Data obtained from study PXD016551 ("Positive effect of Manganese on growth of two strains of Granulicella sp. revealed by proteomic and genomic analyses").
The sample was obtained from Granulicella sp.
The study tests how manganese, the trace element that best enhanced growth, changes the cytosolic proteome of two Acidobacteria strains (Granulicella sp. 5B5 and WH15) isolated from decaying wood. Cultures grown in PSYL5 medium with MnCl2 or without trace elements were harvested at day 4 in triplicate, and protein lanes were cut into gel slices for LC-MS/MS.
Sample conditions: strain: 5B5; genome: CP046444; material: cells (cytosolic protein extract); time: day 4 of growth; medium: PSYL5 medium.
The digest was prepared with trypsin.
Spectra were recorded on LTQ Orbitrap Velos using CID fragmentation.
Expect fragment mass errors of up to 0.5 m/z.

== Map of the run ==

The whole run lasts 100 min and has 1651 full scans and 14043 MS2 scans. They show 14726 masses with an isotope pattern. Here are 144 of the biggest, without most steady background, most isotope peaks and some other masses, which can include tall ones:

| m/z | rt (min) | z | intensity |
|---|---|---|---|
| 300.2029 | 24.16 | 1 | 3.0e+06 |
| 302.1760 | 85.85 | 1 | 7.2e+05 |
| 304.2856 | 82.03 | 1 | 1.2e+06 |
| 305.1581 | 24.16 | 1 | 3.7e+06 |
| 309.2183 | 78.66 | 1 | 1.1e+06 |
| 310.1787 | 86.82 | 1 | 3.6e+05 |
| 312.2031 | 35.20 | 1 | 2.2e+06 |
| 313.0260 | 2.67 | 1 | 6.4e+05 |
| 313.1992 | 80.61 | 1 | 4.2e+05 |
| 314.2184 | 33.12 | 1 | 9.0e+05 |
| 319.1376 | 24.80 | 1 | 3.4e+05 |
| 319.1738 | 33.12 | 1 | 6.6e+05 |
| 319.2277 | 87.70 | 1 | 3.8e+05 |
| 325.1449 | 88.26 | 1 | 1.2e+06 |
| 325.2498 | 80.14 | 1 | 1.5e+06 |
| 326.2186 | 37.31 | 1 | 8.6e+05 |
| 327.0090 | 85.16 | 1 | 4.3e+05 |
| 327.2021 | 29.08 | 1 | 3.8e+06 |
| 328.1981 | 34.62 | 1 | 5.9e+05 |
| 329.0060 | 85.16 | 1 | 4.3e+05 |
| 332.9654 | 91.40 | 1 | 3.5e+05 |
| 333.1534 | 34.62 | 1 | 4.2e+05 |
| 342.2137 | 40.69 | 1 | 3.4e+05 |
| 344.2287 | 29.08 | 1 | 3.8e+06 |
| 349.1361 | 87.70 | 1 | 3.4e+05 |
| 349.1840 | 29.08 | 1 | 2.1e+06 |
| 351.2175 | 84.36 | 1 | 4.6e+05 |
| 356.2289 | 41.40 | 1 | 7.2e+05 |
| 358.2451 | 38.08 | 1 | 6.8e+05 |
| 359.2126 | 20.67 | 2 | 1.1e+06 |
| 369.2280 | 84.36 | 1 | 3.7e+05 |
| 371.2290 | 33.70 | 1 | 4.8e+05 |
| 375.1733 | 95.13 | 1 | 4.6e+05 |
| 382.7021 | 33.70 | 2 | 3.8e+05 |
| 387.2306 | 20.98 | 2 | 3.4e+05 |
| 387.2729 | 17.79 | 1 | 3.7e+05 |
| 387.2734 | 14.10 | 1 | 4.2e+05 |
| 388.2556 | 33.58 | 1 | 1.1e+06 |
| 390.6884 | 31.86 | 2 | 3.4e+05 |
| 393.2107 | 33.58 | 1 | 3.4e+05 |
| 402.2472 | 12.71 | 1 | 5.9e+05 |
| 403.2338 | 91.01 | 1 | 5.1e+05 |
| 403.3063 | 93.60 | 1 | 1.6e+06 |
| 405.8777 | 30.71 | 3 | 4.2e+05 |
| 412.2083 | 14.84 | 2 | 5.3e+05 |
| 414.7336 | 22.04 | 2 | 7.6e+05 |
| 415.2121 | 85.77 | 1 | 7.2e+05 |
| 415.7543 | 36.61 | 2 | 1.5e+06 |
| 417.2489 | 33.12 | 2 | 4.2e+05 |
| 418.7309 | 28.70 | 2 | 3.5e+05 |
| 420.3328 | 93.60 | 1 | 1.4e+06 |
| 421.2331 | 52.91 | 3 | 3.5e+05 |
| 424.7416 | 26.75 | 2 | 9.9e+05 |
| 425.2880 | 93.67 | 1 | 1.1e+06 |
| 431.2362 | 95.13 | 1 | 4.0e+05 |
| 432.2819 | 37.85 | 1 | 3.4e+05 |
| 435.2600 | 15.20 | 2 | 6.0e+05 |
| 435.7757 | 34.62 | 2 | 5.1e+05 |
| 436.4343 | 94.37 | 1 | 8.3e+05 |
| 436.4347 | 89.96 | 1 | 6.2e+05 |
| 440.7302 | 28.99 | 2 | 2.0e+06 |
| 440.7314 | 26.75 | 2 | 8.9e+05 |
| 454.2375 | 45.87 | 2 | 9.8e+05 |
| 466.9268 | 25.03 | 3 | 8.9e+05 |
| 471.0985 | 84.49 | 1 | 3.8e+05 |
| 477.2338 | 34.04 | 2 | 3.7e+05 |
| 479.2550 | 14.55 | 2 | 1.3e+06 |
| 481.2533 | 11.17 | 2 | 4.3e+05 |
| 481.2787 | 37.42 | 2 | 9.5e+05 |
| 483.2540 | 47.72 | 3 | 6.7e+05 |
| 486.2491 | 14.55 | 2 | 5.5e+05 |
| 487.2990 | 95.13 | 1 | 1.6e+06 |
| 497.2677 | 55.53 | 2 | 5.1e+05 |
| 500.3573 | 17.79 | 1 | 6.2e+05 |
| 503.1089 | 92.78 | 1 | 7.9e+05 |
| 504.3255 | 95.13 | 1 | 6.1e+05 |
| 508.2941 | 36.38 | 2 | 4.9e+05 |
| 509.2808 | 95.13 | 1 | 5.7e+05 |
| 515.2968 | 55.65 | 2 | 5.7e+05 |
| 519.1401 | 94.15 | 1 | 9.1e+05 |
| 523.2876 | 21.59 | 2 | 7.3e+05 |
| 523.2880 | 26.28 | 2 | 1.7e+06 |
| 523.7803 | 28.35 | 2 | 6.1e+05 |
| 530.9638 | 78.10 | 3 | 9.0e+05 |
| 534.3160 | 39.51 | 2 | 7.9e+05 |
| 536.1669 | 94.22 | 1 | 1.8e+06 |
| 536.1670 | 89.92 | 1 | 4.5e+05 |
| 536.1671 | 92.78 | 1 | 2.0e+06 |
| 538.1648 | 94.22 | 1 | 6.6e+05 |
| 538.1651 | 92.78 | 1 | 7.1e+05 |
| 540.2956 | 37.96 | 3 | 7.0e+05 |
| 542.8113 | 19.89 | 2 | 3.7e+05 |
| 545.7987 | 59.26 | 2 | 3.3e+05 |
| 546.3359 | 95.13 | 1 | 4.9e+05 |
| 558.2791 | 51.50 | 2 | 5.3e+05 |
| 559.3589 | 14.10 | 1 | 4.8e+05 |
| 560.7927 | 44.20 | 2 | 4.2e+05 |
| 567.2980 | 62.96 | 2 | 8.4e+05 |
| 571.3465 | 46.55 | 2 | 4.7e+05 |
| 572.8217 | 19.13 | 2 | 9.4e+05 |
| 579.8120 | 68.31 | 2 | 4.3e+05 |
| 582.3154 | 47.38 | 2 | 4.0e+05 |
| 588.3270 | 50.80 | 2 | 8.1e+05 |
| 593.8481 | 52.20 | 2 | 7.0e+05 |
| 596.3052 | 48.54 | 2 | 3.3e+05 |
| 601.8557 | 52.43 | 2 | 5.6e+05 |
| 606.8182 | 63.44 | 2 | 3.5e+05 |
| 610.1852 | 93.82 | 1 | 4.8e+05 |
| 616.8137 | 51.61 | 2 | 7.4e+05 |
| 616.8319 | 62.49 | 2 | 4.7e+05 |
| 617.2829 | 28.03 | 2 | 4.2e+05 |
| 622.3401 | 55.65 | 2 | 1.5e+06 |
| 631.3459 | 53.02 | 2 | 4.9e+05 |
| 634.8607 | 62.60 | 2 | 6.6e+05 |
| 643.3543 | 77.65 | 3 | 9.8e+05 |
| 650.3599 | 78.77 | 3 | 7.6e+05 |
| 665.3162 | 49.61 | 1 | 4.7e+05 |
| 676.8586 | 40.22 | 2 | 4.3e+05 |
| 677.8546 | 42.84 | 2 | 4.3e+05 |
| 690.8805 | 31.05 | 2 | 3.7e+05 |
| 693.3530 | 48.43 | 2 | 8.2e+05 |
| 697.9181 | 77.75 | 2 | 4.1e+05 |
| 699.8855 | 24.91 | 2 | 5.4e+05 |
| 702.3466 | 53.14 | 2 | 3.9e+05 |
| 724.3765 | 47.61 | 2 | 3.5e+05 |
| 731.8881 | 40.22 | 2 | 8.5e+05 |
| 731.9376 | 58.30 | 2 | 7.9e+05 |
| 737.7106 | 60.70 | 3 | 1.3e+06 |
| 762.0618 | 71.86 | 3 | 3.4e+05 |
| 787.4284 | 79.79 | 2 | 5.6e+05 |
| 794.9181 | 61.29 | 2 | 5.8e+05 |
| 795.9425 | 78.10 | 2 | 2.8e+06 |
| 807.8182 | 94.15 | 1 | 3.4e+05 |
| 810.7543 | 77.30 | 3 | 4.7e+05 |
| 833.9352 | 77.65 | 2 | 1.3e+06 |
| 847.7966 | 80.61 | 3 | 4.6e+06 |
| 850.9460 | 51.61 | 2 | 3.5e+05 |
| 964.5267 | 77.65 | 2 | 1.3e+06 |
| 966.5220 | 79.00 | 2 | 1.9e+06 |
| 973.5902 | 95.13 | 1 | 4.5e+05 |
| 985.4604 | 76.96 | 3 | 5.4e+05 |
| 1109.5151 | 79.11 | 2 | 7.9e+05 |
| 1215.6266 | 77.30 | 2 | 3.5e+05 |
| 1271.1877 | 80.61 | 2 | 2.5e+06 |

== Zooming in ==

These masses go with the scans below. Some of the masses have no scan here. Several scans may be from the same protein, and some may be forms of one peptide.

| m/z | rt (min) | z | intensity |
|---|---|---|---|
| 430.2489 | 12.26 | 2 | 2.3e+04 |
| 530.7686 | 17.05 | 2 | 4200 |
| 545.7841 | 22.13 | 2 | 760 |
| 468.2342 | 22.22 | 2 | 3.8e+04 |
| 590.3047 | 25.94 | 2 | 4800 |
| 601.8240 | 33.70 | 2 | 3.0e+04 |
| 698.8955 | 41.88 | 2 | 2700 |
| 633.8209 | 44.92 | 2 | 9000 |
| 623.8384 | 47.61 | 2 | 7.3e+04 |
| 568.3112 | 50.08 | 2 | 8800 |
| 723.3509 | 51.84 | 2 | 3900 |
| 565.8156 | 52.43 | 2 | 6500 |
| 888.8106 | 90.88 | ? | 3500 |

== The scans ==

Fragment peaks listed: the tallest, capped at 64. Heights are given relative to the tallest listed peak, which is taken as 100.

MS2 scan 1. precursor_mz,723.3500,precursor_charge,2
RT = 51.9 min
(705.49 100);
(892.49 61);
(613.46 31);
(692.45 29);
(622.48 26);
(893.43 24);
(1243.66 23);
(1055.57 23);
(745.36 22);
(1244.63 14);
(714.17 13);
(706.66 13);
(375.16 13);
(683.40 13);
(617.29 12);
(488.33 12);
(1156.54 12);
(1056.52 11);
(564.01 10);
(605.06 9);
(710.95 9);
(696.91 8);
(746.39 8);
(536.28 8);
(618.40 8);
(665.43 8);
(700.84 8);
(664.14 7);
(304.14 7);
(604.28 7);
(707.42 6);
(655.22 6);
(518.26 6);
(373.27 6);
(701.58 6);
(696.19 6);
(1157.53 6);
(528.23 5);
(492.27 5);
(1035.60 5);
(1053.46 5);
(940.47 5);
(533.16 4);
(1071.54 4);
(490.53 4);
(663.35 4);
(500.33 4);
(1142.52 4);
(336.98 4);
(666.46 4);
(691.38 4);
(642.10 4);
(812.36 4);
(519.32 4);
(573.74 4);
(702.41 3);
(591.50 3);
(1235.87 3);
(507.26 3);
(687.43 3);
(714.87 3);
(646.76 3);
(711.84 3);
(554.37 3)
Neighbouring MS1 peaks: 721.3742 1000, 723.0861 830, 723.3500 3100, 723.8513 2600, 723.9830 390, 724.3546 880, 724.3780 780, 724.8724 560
Plausible peptides: {"TTSTYFQELAER": "almost certain"}
Fragment ions:
m/z 304.14: y2
m/z 375.16: y3
m/z 488.33: y4
m/z 617.29: y5
m/z 745.36: y6
m/z 892.49: y7
m/z 1055.57: y8
m/z 528.23: y8^2
m/z 1156.54: y9
m/z 1243.66: y10
m/z 622.48: y10^2
m/z 554.37: b5
m/z 1071.54: b9
m/z 1142.52: b10
m/z 613.46: y10-H2O^2
m/z 536.28: b5-H2O
m/z 683.40: b6-H2O
m/z 812.36: b7-NH3
m/z 940.47: b8-H2O
m/z 1053.46: b9-H2O
m/z 714.17: precursor-H2O^2
m/z 746.39: y6 13C
m/z 893.43: y7 13C
m/z 1056.52: y8 13C
m/z 1157.53: y9 13C
m/z 1244.63: y10 13C

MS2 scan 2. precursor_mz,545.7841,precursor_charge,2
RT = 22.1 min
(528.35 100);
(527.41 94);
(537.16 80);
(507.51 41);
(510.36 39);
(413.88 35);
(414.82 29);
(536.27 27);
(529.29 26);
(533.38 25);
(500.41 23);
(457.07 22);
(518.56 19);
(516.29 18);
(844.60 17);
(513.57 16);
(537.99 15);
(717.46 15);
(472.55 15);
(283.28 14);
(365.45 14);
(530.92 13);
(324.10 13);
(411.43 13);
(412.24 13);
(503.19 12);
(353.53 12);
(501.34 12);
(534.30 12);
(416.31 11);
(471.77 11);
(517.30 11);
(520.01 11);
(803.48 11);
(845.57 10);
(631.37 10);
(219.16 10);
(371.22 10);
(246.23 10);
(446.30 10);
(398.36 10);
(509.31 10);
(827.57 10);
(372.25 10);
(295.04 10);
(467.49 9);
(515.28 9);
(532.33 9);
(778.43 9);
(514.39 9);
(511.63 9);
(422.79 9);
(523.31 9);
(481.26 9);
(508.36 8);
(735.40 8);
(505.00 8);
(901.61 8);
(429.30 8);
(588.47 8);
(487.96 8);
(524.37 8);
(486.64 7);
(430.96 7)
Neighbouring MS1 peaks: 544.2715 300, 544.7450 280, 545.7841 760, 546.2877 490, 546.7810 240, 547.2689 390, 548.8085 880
Plausible peptides: not identified

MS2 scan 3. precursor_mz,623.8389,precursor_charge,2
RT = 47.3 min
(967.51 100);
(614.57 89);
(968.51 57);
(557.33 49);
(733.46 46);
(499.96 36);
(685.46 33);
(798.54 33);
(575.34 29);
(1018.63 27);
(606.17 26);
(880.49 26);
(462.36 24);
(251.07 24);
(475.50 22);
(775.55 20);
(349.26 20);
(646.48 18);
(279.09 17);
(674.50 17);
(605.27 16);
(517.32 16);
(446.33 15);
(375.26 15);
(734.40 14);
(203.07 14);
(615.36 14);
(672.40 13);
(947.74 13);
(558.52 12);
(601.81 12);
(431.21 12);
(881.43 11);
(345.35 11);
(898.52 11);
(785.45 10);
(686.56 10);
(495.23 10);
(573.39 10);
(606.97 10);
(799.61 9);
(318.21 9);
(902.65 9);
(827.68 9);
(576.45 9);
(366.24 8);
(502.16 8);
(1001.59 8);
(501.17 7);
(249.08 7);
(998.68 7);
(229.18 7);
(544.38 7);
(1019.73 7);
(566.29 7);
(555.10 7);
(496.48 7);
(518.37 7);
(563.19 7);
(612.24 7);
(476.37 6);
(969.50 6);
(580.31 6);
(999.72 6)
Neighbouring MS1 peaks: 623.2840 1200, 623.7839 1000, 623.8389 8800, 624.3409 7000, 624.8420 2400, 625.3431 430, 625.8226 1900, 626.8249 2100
Plausible peptides: {"IDAGDTVLLSSR": "almost certain"}
Fragment ions:
m/z 349.26: y3
m/z 462.36: y4
m/z 575.34: y5
m/z 674.50: y6
m/z 775.55: y7
m/z 1018.63: y10
m/z 229.18: b2
m/z 573.39: b6
m/z 672.40: b7
m/z 785.45: b8
m/z 898.52: b9
m/z 1001.59: y10-NH3
m/z 880.49: b9-H2O
m/z 967.51: b10-H2O
m/z 614.57: precursor-H2O^2
m/z 576.45: y5 13C
m/z 881.43: b9-H2O 13C
m/z 968.51: b10-H2O 13C
m/z 1019.73: y10 13C

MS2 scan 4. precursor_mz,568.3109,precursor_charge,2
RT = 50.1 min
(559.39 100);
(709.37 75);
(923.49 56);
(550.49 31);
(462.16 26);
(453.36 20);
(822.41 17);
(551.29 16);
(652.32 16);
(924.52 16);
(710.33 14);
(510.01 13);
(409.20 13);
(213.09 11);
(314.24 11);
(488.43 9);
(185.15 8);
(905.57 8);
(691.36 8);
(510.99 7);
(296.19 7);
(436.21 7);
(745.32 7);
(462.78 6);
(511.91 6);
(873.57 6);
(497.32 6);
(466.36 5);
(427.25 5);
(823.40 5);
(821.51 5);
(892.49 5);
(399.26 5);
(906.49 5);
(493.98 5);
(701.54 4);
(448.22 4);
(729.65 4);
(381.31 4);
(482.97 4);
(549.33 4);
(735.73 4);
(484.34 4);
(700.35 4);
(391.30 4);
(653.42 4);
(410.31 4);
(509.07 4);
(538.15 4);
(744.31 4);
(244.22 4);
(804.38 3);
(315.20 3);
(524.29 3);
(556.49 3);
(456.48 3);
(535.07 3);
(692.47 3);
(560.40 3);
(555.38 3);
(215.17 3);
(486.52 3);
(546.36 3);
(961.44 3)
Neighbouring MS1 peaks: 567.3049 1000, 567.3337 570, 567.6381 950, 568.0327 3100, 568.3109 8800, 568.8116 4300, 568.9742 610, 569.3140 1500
Plausible peptides: {"LVTLGTDGFGR": "almost certain"}
Fragment ions:
m/z 436.21: y4
m/z 551.29: y5
m/z 652.32: y6
m/z 709.37: y7
m/z 822.41: y8
m/z 923.49: y9
m/z 462.16: y9^2
m/z 213.09: b2
m/z 314.24: b3
m/z 427.25: b4
m/z 484.34: b5
m/z 700.35: b7
m/z 961.44: b10
m/z 215.17: y2-NH3
m/z 691.36: y7-H2O
m/z 804.38: y8-H2O
m/z 453.36: y9-H2O^2
m/z 296.19: b3-H2O
m/z 409.20: b4-H2O
m/z 466.36: b5-H2O
m/z 185.15: a2
m/z 399.26: a4
m/z 559.39: precursor-H2O^2
m/z 653.42: y6 13C
m/z 692.47: y7-H2O 13C
m/z 710.33: y7 13C
m/z 823.40: y8 13C
m/z 924.52: y9 13C

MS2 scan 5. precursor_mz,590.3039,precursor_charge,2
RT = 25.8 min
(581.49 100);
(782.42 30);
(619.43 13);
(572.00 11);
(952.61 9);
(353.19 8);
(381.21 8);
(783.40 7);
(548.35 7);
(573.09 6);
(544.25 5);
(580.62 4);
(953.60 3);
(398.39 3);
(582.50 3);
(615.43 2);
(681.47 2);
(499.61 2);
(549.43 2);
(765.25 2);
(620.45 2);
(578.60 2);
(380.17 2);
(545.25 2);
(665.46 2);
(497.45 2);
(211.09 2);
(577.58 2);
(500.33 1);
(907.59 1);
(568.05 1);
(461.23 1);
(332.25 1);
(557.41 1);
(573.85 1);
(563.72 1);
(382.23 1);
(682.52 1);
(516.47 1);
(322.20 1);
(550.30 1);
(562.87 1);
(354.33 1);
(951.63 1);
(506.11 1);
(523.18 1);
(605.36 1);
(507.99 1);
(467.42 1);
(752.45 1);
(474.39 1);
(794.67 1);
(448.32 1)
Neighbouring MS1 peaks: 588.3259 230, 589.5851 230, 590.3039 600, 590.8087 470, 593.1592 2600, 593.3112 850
Plausible peptides: {"QVGIYASEGQK": "almost certain"}
Fragment ions:
m/z 548.35: y5
m/z 619.43: y6
m/z 782.42: y7
m/z 952.61: y9
m/z 398.39: b4
m/z 381.21: b4-NH3
m/z 544.25: b5-NH3
m/z 615.43: b6-NH3
m/z 581.49: precursor-H2O^2
m/z 382.23: b4-NH3 13C
m/z 545.25: b5-NH3 13C
m/z 549.43: y5 13C
m/z 620.45: y6 13C
m/z 783.40: y7 13C
m/z 953.60: y9 13C

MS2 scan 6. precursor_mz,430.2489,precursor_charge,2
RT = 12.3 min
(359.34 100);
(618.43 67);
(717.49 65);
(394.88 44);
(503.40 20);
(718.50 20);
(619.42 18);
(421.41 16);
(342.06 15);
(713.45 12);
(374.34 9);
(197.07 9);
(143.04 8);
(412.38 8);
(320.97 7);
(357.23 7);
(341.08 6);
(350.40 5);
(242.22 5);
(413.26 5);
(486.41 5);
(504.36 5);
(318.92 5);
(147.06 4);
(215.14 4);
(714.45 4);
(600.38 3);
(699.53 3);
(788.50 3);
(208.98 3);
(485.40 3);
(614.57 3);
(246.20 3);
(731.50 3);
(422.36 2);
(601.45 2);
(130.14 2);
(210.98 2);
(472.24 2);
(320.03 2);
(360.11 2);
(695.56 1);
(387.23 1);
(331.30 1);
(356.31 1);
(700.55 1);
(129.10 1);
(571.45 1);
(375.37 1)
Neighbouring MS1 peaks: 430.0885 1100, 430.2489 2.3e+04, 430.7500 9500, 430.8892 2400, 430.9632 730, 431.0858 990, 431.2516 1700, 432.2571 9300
Plausible peptides: {"AAVDEKVK": "almost certain"}
Fragment ions:
m/z 147.06: y1
m/z 246.20: y2
m/z 374.34: y3
m/z 503.40: y4
m/z 618.43: y5
m/z 717.49: y6
m/z 359.34: y6^2
m/z 788.50: y7
m/z 394.88: y7^2
m/z 143.04: b2
m/z 242.22: b3
m/z 713.45: b7
m/z 485.40: y4-H2O
m/z 600.38: y5-H2O
m/z 699.53: y6-H2O
m/z 421.41: precursor-H2O^2
m/z 375.37: y3 13C
m/z 504.36: y4 13C
m/z 619.42: y5 13C
m/z 714.45: b7 13C
m/z 718.50: y6 13C

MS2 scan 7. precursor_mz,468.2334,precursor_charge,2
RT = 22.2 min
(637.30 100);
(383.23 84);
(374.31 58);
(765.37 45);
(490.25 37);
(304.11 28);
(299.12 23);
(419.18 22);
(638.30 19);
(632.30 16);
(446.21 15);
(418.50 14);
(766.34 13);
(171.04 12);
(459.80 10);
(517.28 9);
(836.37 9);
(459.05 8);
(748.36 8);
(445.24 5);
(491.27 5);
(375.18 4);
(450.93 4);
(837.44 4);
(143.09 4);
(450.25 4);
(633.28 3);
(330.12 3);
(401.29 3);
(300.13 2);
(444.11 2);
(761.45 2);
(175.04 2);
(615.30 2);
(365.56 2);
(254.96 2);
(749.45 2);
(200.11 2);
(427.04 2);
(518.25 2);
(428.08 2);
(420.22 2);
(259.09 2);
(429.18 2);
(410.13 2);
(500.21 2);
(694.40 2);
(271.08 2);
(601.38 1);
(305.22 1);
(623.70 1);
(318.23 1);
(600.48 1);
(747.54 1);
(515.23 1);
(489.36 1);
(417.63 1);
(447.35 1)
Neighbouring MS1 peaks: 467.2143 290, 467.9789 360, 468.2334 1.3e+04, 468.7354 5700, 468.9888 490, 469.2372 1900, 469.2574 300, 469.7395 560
Plausible peptides: {"VAQFADER": "almost certain"}
Fragment ions:
m/z 175.04: y1
m/z 304.11: y2
m/z 419.18: y3
m/z 490.25: y4
m/z 637.30: y5
m/z 765.37: y6
m/z 383.23: y6^2
m/z 836.37: y7
m/z 171.04: b2
m/z 299.12: b3
m/z 446.21: b4
m/z 517.28: b5
m/z 632.30: b6
m/z 761.45: b7
m/z 401.29: y3-H2O
m/z 748.36: y6-NH3
m/z 374.31: y6-H2O^2
m/z 615.30: b6-NH3
m/z 143.09: a2
m/z 459.05: precursor-H2O^2
m/z 420.22: y3 13C
m/z 447.35: b4 13C
m/z 491.27: y4 13C
m/z 518.25: b5 13C
m/z 633.28: b6 13C
m/z 638.30: y5 13C
m/z 749.45: y6-NH3 13C
m/z 766.34: y6 13C
m/z 837.44: y7 13C

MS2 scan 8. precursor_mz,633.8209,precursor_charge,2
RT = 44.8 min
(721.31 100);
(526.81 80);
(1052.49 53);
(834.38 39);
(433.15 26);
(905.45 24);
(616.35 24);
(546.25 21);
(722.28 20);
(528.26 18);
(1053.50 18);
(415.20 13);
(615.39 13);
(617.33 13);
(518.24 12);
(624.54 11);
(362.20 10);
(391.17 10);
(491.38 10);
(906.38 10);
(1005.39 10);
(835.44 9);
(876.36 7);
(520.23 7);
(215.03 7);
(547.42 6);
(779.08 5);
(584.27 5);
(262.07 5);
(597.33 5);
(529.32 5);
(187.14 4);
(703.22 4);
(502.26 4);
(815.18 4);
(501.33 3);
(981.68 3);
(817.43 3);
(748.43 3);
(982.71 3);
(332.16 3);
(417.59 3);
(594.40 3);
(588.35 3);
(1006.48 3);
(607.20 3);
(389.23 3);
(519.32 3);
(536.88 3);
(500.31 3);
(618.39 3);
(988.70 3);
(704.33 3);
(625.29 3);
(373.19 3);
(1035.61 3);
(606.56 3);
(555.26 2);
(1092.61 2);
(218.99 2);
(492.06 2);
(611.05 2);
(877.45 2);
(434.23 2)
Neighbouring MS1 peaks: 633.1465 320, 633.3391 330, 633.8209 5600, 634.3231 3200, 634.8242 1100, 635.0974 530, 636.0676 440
Plausible peptides: {"TIFAISNEESR": "almost certain"}
Fragment ions:
m/z 262.07: y2
m/z 391.17: y3
m/z 520.23: y4
m/z 721.31: y6
m/z 834.38: y7
m/z 905.45: y8
m/z 1052.49: y9
m/z 526.81: y9^2
m/z 215.03: b2
m/z 362.20: b3
m/z 433.15: b4
m/z 546.25: b5
m/z 876.36: b8
m/z 1005.39: b9
m/z 1092.61: b10
m/z 373.19: y3-H2O
m/z 502.26: y4-H2O
m/z 703.22: y6-H2O
m/z 817.43: y7-NH3
m/z 415.20: b4-H2O
m/z 528.26: b5-H2O
m/z 615.39: b6-H2O
m/z 187.14: a2
m/z 616.35: y5-H2O or b6-NH3
m/z 434.23: b4 13C
m/z 529.32: b5-H2O 13C
m/z 547.42: b5 13C
m/z 722.28: y6 13C
m/z 835.44: y7 13C
m/z 877.45: b8 13C
m/z 906.38: y8 13C
m/z 1006.48: b9 13C
m/z 1053.50: y9 13C

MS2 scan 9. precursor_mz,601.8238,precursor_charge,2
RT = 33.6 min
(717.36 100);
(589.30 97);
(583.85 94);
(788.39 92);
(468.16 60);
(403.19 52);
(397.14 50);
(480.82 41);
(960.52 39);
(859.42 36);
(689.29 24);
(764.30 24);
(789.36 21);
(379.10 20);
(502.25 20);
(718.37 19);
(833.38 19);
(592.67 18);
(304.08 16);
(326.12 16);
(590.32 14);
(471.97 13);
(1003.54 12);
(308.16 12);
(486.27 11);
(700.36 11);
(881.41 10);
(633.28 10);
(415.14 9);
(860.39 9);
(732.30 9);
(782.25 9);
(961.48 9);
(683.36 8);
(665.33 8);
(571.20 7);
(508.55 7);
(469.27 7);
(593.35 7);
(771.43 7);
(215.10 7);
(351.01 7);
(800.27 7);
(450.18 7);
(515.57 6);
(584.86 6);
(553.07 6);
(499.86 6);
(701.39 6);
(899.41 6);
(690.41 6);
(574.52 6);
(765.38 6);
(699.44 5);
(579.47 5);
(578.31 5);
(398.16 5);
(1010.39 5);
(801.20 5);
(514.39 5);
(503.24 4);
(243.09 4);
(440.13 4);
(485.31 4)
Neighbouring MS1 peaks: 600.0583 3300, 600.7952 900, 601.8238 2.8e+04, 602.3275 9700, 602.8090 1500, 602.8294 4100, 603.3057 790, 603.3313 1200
Plausible peptides: {"ELTAAQSVVER": "almost certain"}
Fragment ions:
m/z 304.08: y2
m/z 403.19: y3
m/z 502.25: y4
m/z 589.30: y5
m/z 717.36: y6
m/z 788.39: y7
m/z 859.42: y8
m/z 960.52: y9
m/z 480.82: y9^2
m/z 243.09: b2
m/z 415.14: b4
m/z 486.27: b5
m/z 800.27: b8
m/z 899.41: b9
m/z 485.31: y4-NH3
m/z 571.20: y5-H2O
m/z 699.44: y6-H2O
m/z 700.36: y6-NH3
m/z 771.43: y7-NH3
m/z 326.12: b3-H2O
m/z 397.14: b4-H2O
m/z 468.16: b5-H2O
m/z 683.36: b7-H2O
m/z 881.41: b9-H2O
m/z 1010.39: b10-H2O
m/z 215.10: a2
m/z 592.67: precursor-H2O^2
m/z 469.27: b5-H2O 13C
m/z 503.24: y4 13C
m/z 590.32: y5 13C
m/z 718.37: y6 13C
m/z 789.36: y7 13C
m/z 860.39: y8 13C
m/z 961.48: y9 13C

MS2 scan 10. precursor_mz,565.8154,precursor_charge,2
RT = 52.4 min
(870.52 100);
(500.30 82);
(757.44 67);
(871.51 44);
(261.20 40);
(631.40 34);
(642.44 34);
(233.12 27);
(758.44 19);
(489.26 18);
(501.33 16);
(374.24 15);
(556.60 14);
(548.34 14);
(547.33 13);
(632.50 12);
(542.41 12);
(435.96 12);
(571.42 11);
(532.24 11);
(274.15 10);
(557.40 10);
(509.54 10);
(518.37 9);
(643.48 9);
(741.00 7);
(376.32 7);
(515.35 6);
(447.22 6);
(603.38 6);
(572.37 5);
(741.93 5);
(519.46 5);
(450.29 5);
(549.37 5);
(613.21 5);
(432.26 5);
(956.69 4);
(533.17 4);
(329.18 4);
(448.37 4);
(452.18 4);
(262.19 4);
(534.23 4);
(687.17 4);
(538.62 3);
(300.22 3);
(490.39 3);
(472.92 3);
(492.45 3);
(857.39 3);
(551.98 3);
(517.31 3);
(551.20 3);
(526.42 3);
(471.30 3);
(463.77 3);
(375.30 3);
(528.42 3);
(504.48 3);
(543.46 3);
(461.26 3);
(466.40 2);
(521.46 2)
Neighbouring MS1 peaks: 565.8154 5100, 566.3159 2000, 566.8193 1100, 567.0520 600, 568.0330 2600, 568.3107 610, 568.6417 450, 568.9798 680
Plausible peptides: {"IFLDAAPEVR": "almost certain"}
Fragment ions:
m/z 274.15: y2
m/z 500.30: y4
m/z 571.42: y5
m/z 642.44: y6
m/z 757.44: y7
m/z 870.52: y8
m/z 435.96: y8^2
m/z 509.54: y9^2
m/z 261.20: b2
m/z 374.24: b3
m/z 489.26: b4
m/z 631.40: b6
m/z 857.39: b8
m/z 956.69: b9
m/z 471.30: b4-H2O
m/z 542.41: b5-H2O
m/z 233.12: a2
m/z 461.26: a4
m/z 603.38: a6
m/z 375.30: b3 13C
m/z 490.39: b4 13C
m/z 501.33: y4 13C
m/z 543.46: b5-H2O 13C
m/z 572.37: y5 13C
m/z 632.50: b6 13C
m/z 643.48: y6 13C
m/z 758.44: y7 13C
m/z 871.51: y8 13C

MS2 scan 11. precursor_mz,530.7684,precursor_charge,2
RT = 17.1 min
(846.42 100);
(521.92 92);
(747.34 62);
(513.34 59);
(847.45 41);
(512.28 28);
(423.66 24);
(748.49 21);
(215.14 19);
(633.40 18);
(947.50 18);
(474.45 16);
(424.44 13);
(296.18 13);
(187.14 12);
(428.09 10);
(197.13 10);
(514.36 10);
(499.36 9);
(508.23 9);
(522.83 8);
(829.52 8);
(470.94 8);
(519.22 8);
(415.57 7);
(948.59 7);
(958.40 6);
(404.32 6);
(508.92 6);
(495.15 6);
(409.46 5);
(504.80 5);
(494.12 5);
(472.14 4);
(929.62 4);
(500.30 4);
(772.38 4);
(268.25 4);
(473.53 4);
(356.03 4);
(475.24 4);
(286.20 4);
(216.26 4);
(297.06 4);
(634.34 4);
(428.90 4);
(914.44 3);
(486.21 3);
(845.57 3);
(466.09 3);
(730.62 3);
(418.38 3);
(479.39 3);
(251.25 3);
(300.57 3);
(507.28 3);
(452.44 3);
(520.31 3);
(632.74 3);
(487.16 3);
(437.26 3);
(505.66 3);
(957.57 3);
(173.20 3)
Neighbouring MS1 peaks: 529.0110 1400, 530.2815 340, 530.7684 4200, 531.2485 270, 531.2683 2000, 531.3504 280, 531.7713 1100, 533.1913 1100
Plausible peptides: {"ITVNNDDAAK": "almost certain"}
Fragment ions:
m/z 404.32: y4
m/z 519.22: y5
m/z 633.40: y6
m/z 747.34: y7
m/z 846.42: y8
m/z 423.66: y8^2
m/z 947.50: y9
m/z 474.45: y9^2
m/z 215.14: b2
m/z 772.38: b7
m/z 914.44: b9
m/z 197.13: b2-H2O
m/z 296.18: b3-H2O
m/z 187.14: a2
m/z 286.20: a3
m/z 521.92: precursor-H2O^2
m/z 520.31: y5 13C
m/z 634.34: y6 13C
m/z 748.49: y7 13C
m/z 847.45: y8 13C
m/z 948.59: y9 13C

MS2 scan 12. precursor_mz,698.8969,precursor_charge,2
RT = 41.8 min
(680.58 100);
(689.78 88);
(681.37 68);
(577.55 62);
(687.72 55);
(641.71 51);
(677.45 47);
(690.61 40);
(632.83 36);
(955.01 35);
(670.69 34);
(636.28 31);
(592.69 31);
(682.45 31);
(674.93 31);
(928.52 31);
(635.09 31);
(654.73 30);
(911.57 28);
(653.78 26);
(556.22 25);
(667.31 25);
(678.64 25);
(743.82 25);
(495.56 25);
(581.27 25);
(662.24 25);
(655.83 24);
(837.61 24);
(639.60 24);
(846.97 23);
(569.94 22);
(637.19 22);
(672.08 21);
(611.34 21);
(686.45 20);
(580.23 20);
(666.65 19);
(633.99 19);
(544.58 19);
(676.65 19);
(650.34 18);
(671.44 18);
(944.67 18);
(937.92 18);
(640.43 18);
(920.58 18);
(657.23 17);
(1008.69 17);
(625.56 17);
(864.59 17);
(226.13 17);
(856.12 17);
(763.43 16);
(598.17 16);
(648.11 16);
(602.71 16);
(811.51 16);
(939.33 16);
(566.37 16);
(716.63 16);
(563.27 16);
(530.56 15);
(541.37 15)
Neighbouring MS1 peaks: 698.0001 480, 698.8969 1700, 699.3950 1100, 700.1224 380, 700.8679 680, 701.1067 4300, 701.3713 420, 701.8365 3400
Plausible peptides: no confident match

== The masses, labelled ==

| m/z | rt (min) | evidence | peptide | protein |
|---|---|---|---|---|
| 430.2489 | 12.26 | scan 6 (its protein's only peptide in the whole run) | AAVDEKVK | acpP (rests on one peptide) |
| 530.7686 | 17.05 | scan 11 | ITVNNDDAAK | a variant or close relative of ispG |
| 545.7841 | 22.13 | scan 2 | not assigned | - |
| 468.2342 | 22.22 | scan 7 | VAQFADER | Beta sliding clamp (A0A7W7ZE33) |
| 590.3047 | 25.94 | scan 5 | QVGIYASEGQK | a variant or close relative of Pyruvate dehydrogenase E1 component (A0A4V1L5J8) |
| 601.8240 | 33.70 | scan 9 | ELTAAQSVVER | Beta sliding clamp (A0A7W7ZE33) |
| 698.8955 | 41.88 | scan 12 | not assigned | - |
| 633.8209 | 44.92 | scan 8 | TIFAISNEESR | Beta sliding clamp (A0A7W7ZE33) |
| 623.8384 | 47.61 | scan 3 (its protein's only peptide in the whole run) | IDAGDTVLLSSR | rnj (rests on one peptide) |
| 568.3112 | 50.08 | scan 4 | LVTLGTDGFGR | Pyruvate dehydrogenase E1 component (A0A4V1L5J8) |
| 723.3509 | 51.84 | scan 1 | TTSTYFQELAER | ispG |
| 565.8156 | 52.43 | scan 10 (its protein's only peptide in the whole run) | IFLDAAPEVR | cmk (rests on one peptide) |
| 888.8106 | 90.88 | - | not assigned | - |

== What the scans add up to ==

- Scans 1 and 11: 2 peptides of 4-hydroxy-3-methylbut-2-en-1-yl diphosphate synthase (flavodoxin) (ispG, A0A7W7ZI32, Granulicella aggregans) or of its close relatives.
- Scans 4 and 5: 2 peptides of Pyruvate dehydrogenase E1 component (GRAN_2871, A0A4V1L5J8, Granulicella sibirica) or of its close relatives.
- Scans 7, 8 and 9: 3 peptides of Beta sliding clamp (HDF16_002914, A0A7W7ZE33, Granulicella aggregans). These scans cover residues 23-33, 157-167 and 289-296 of its 389 residues.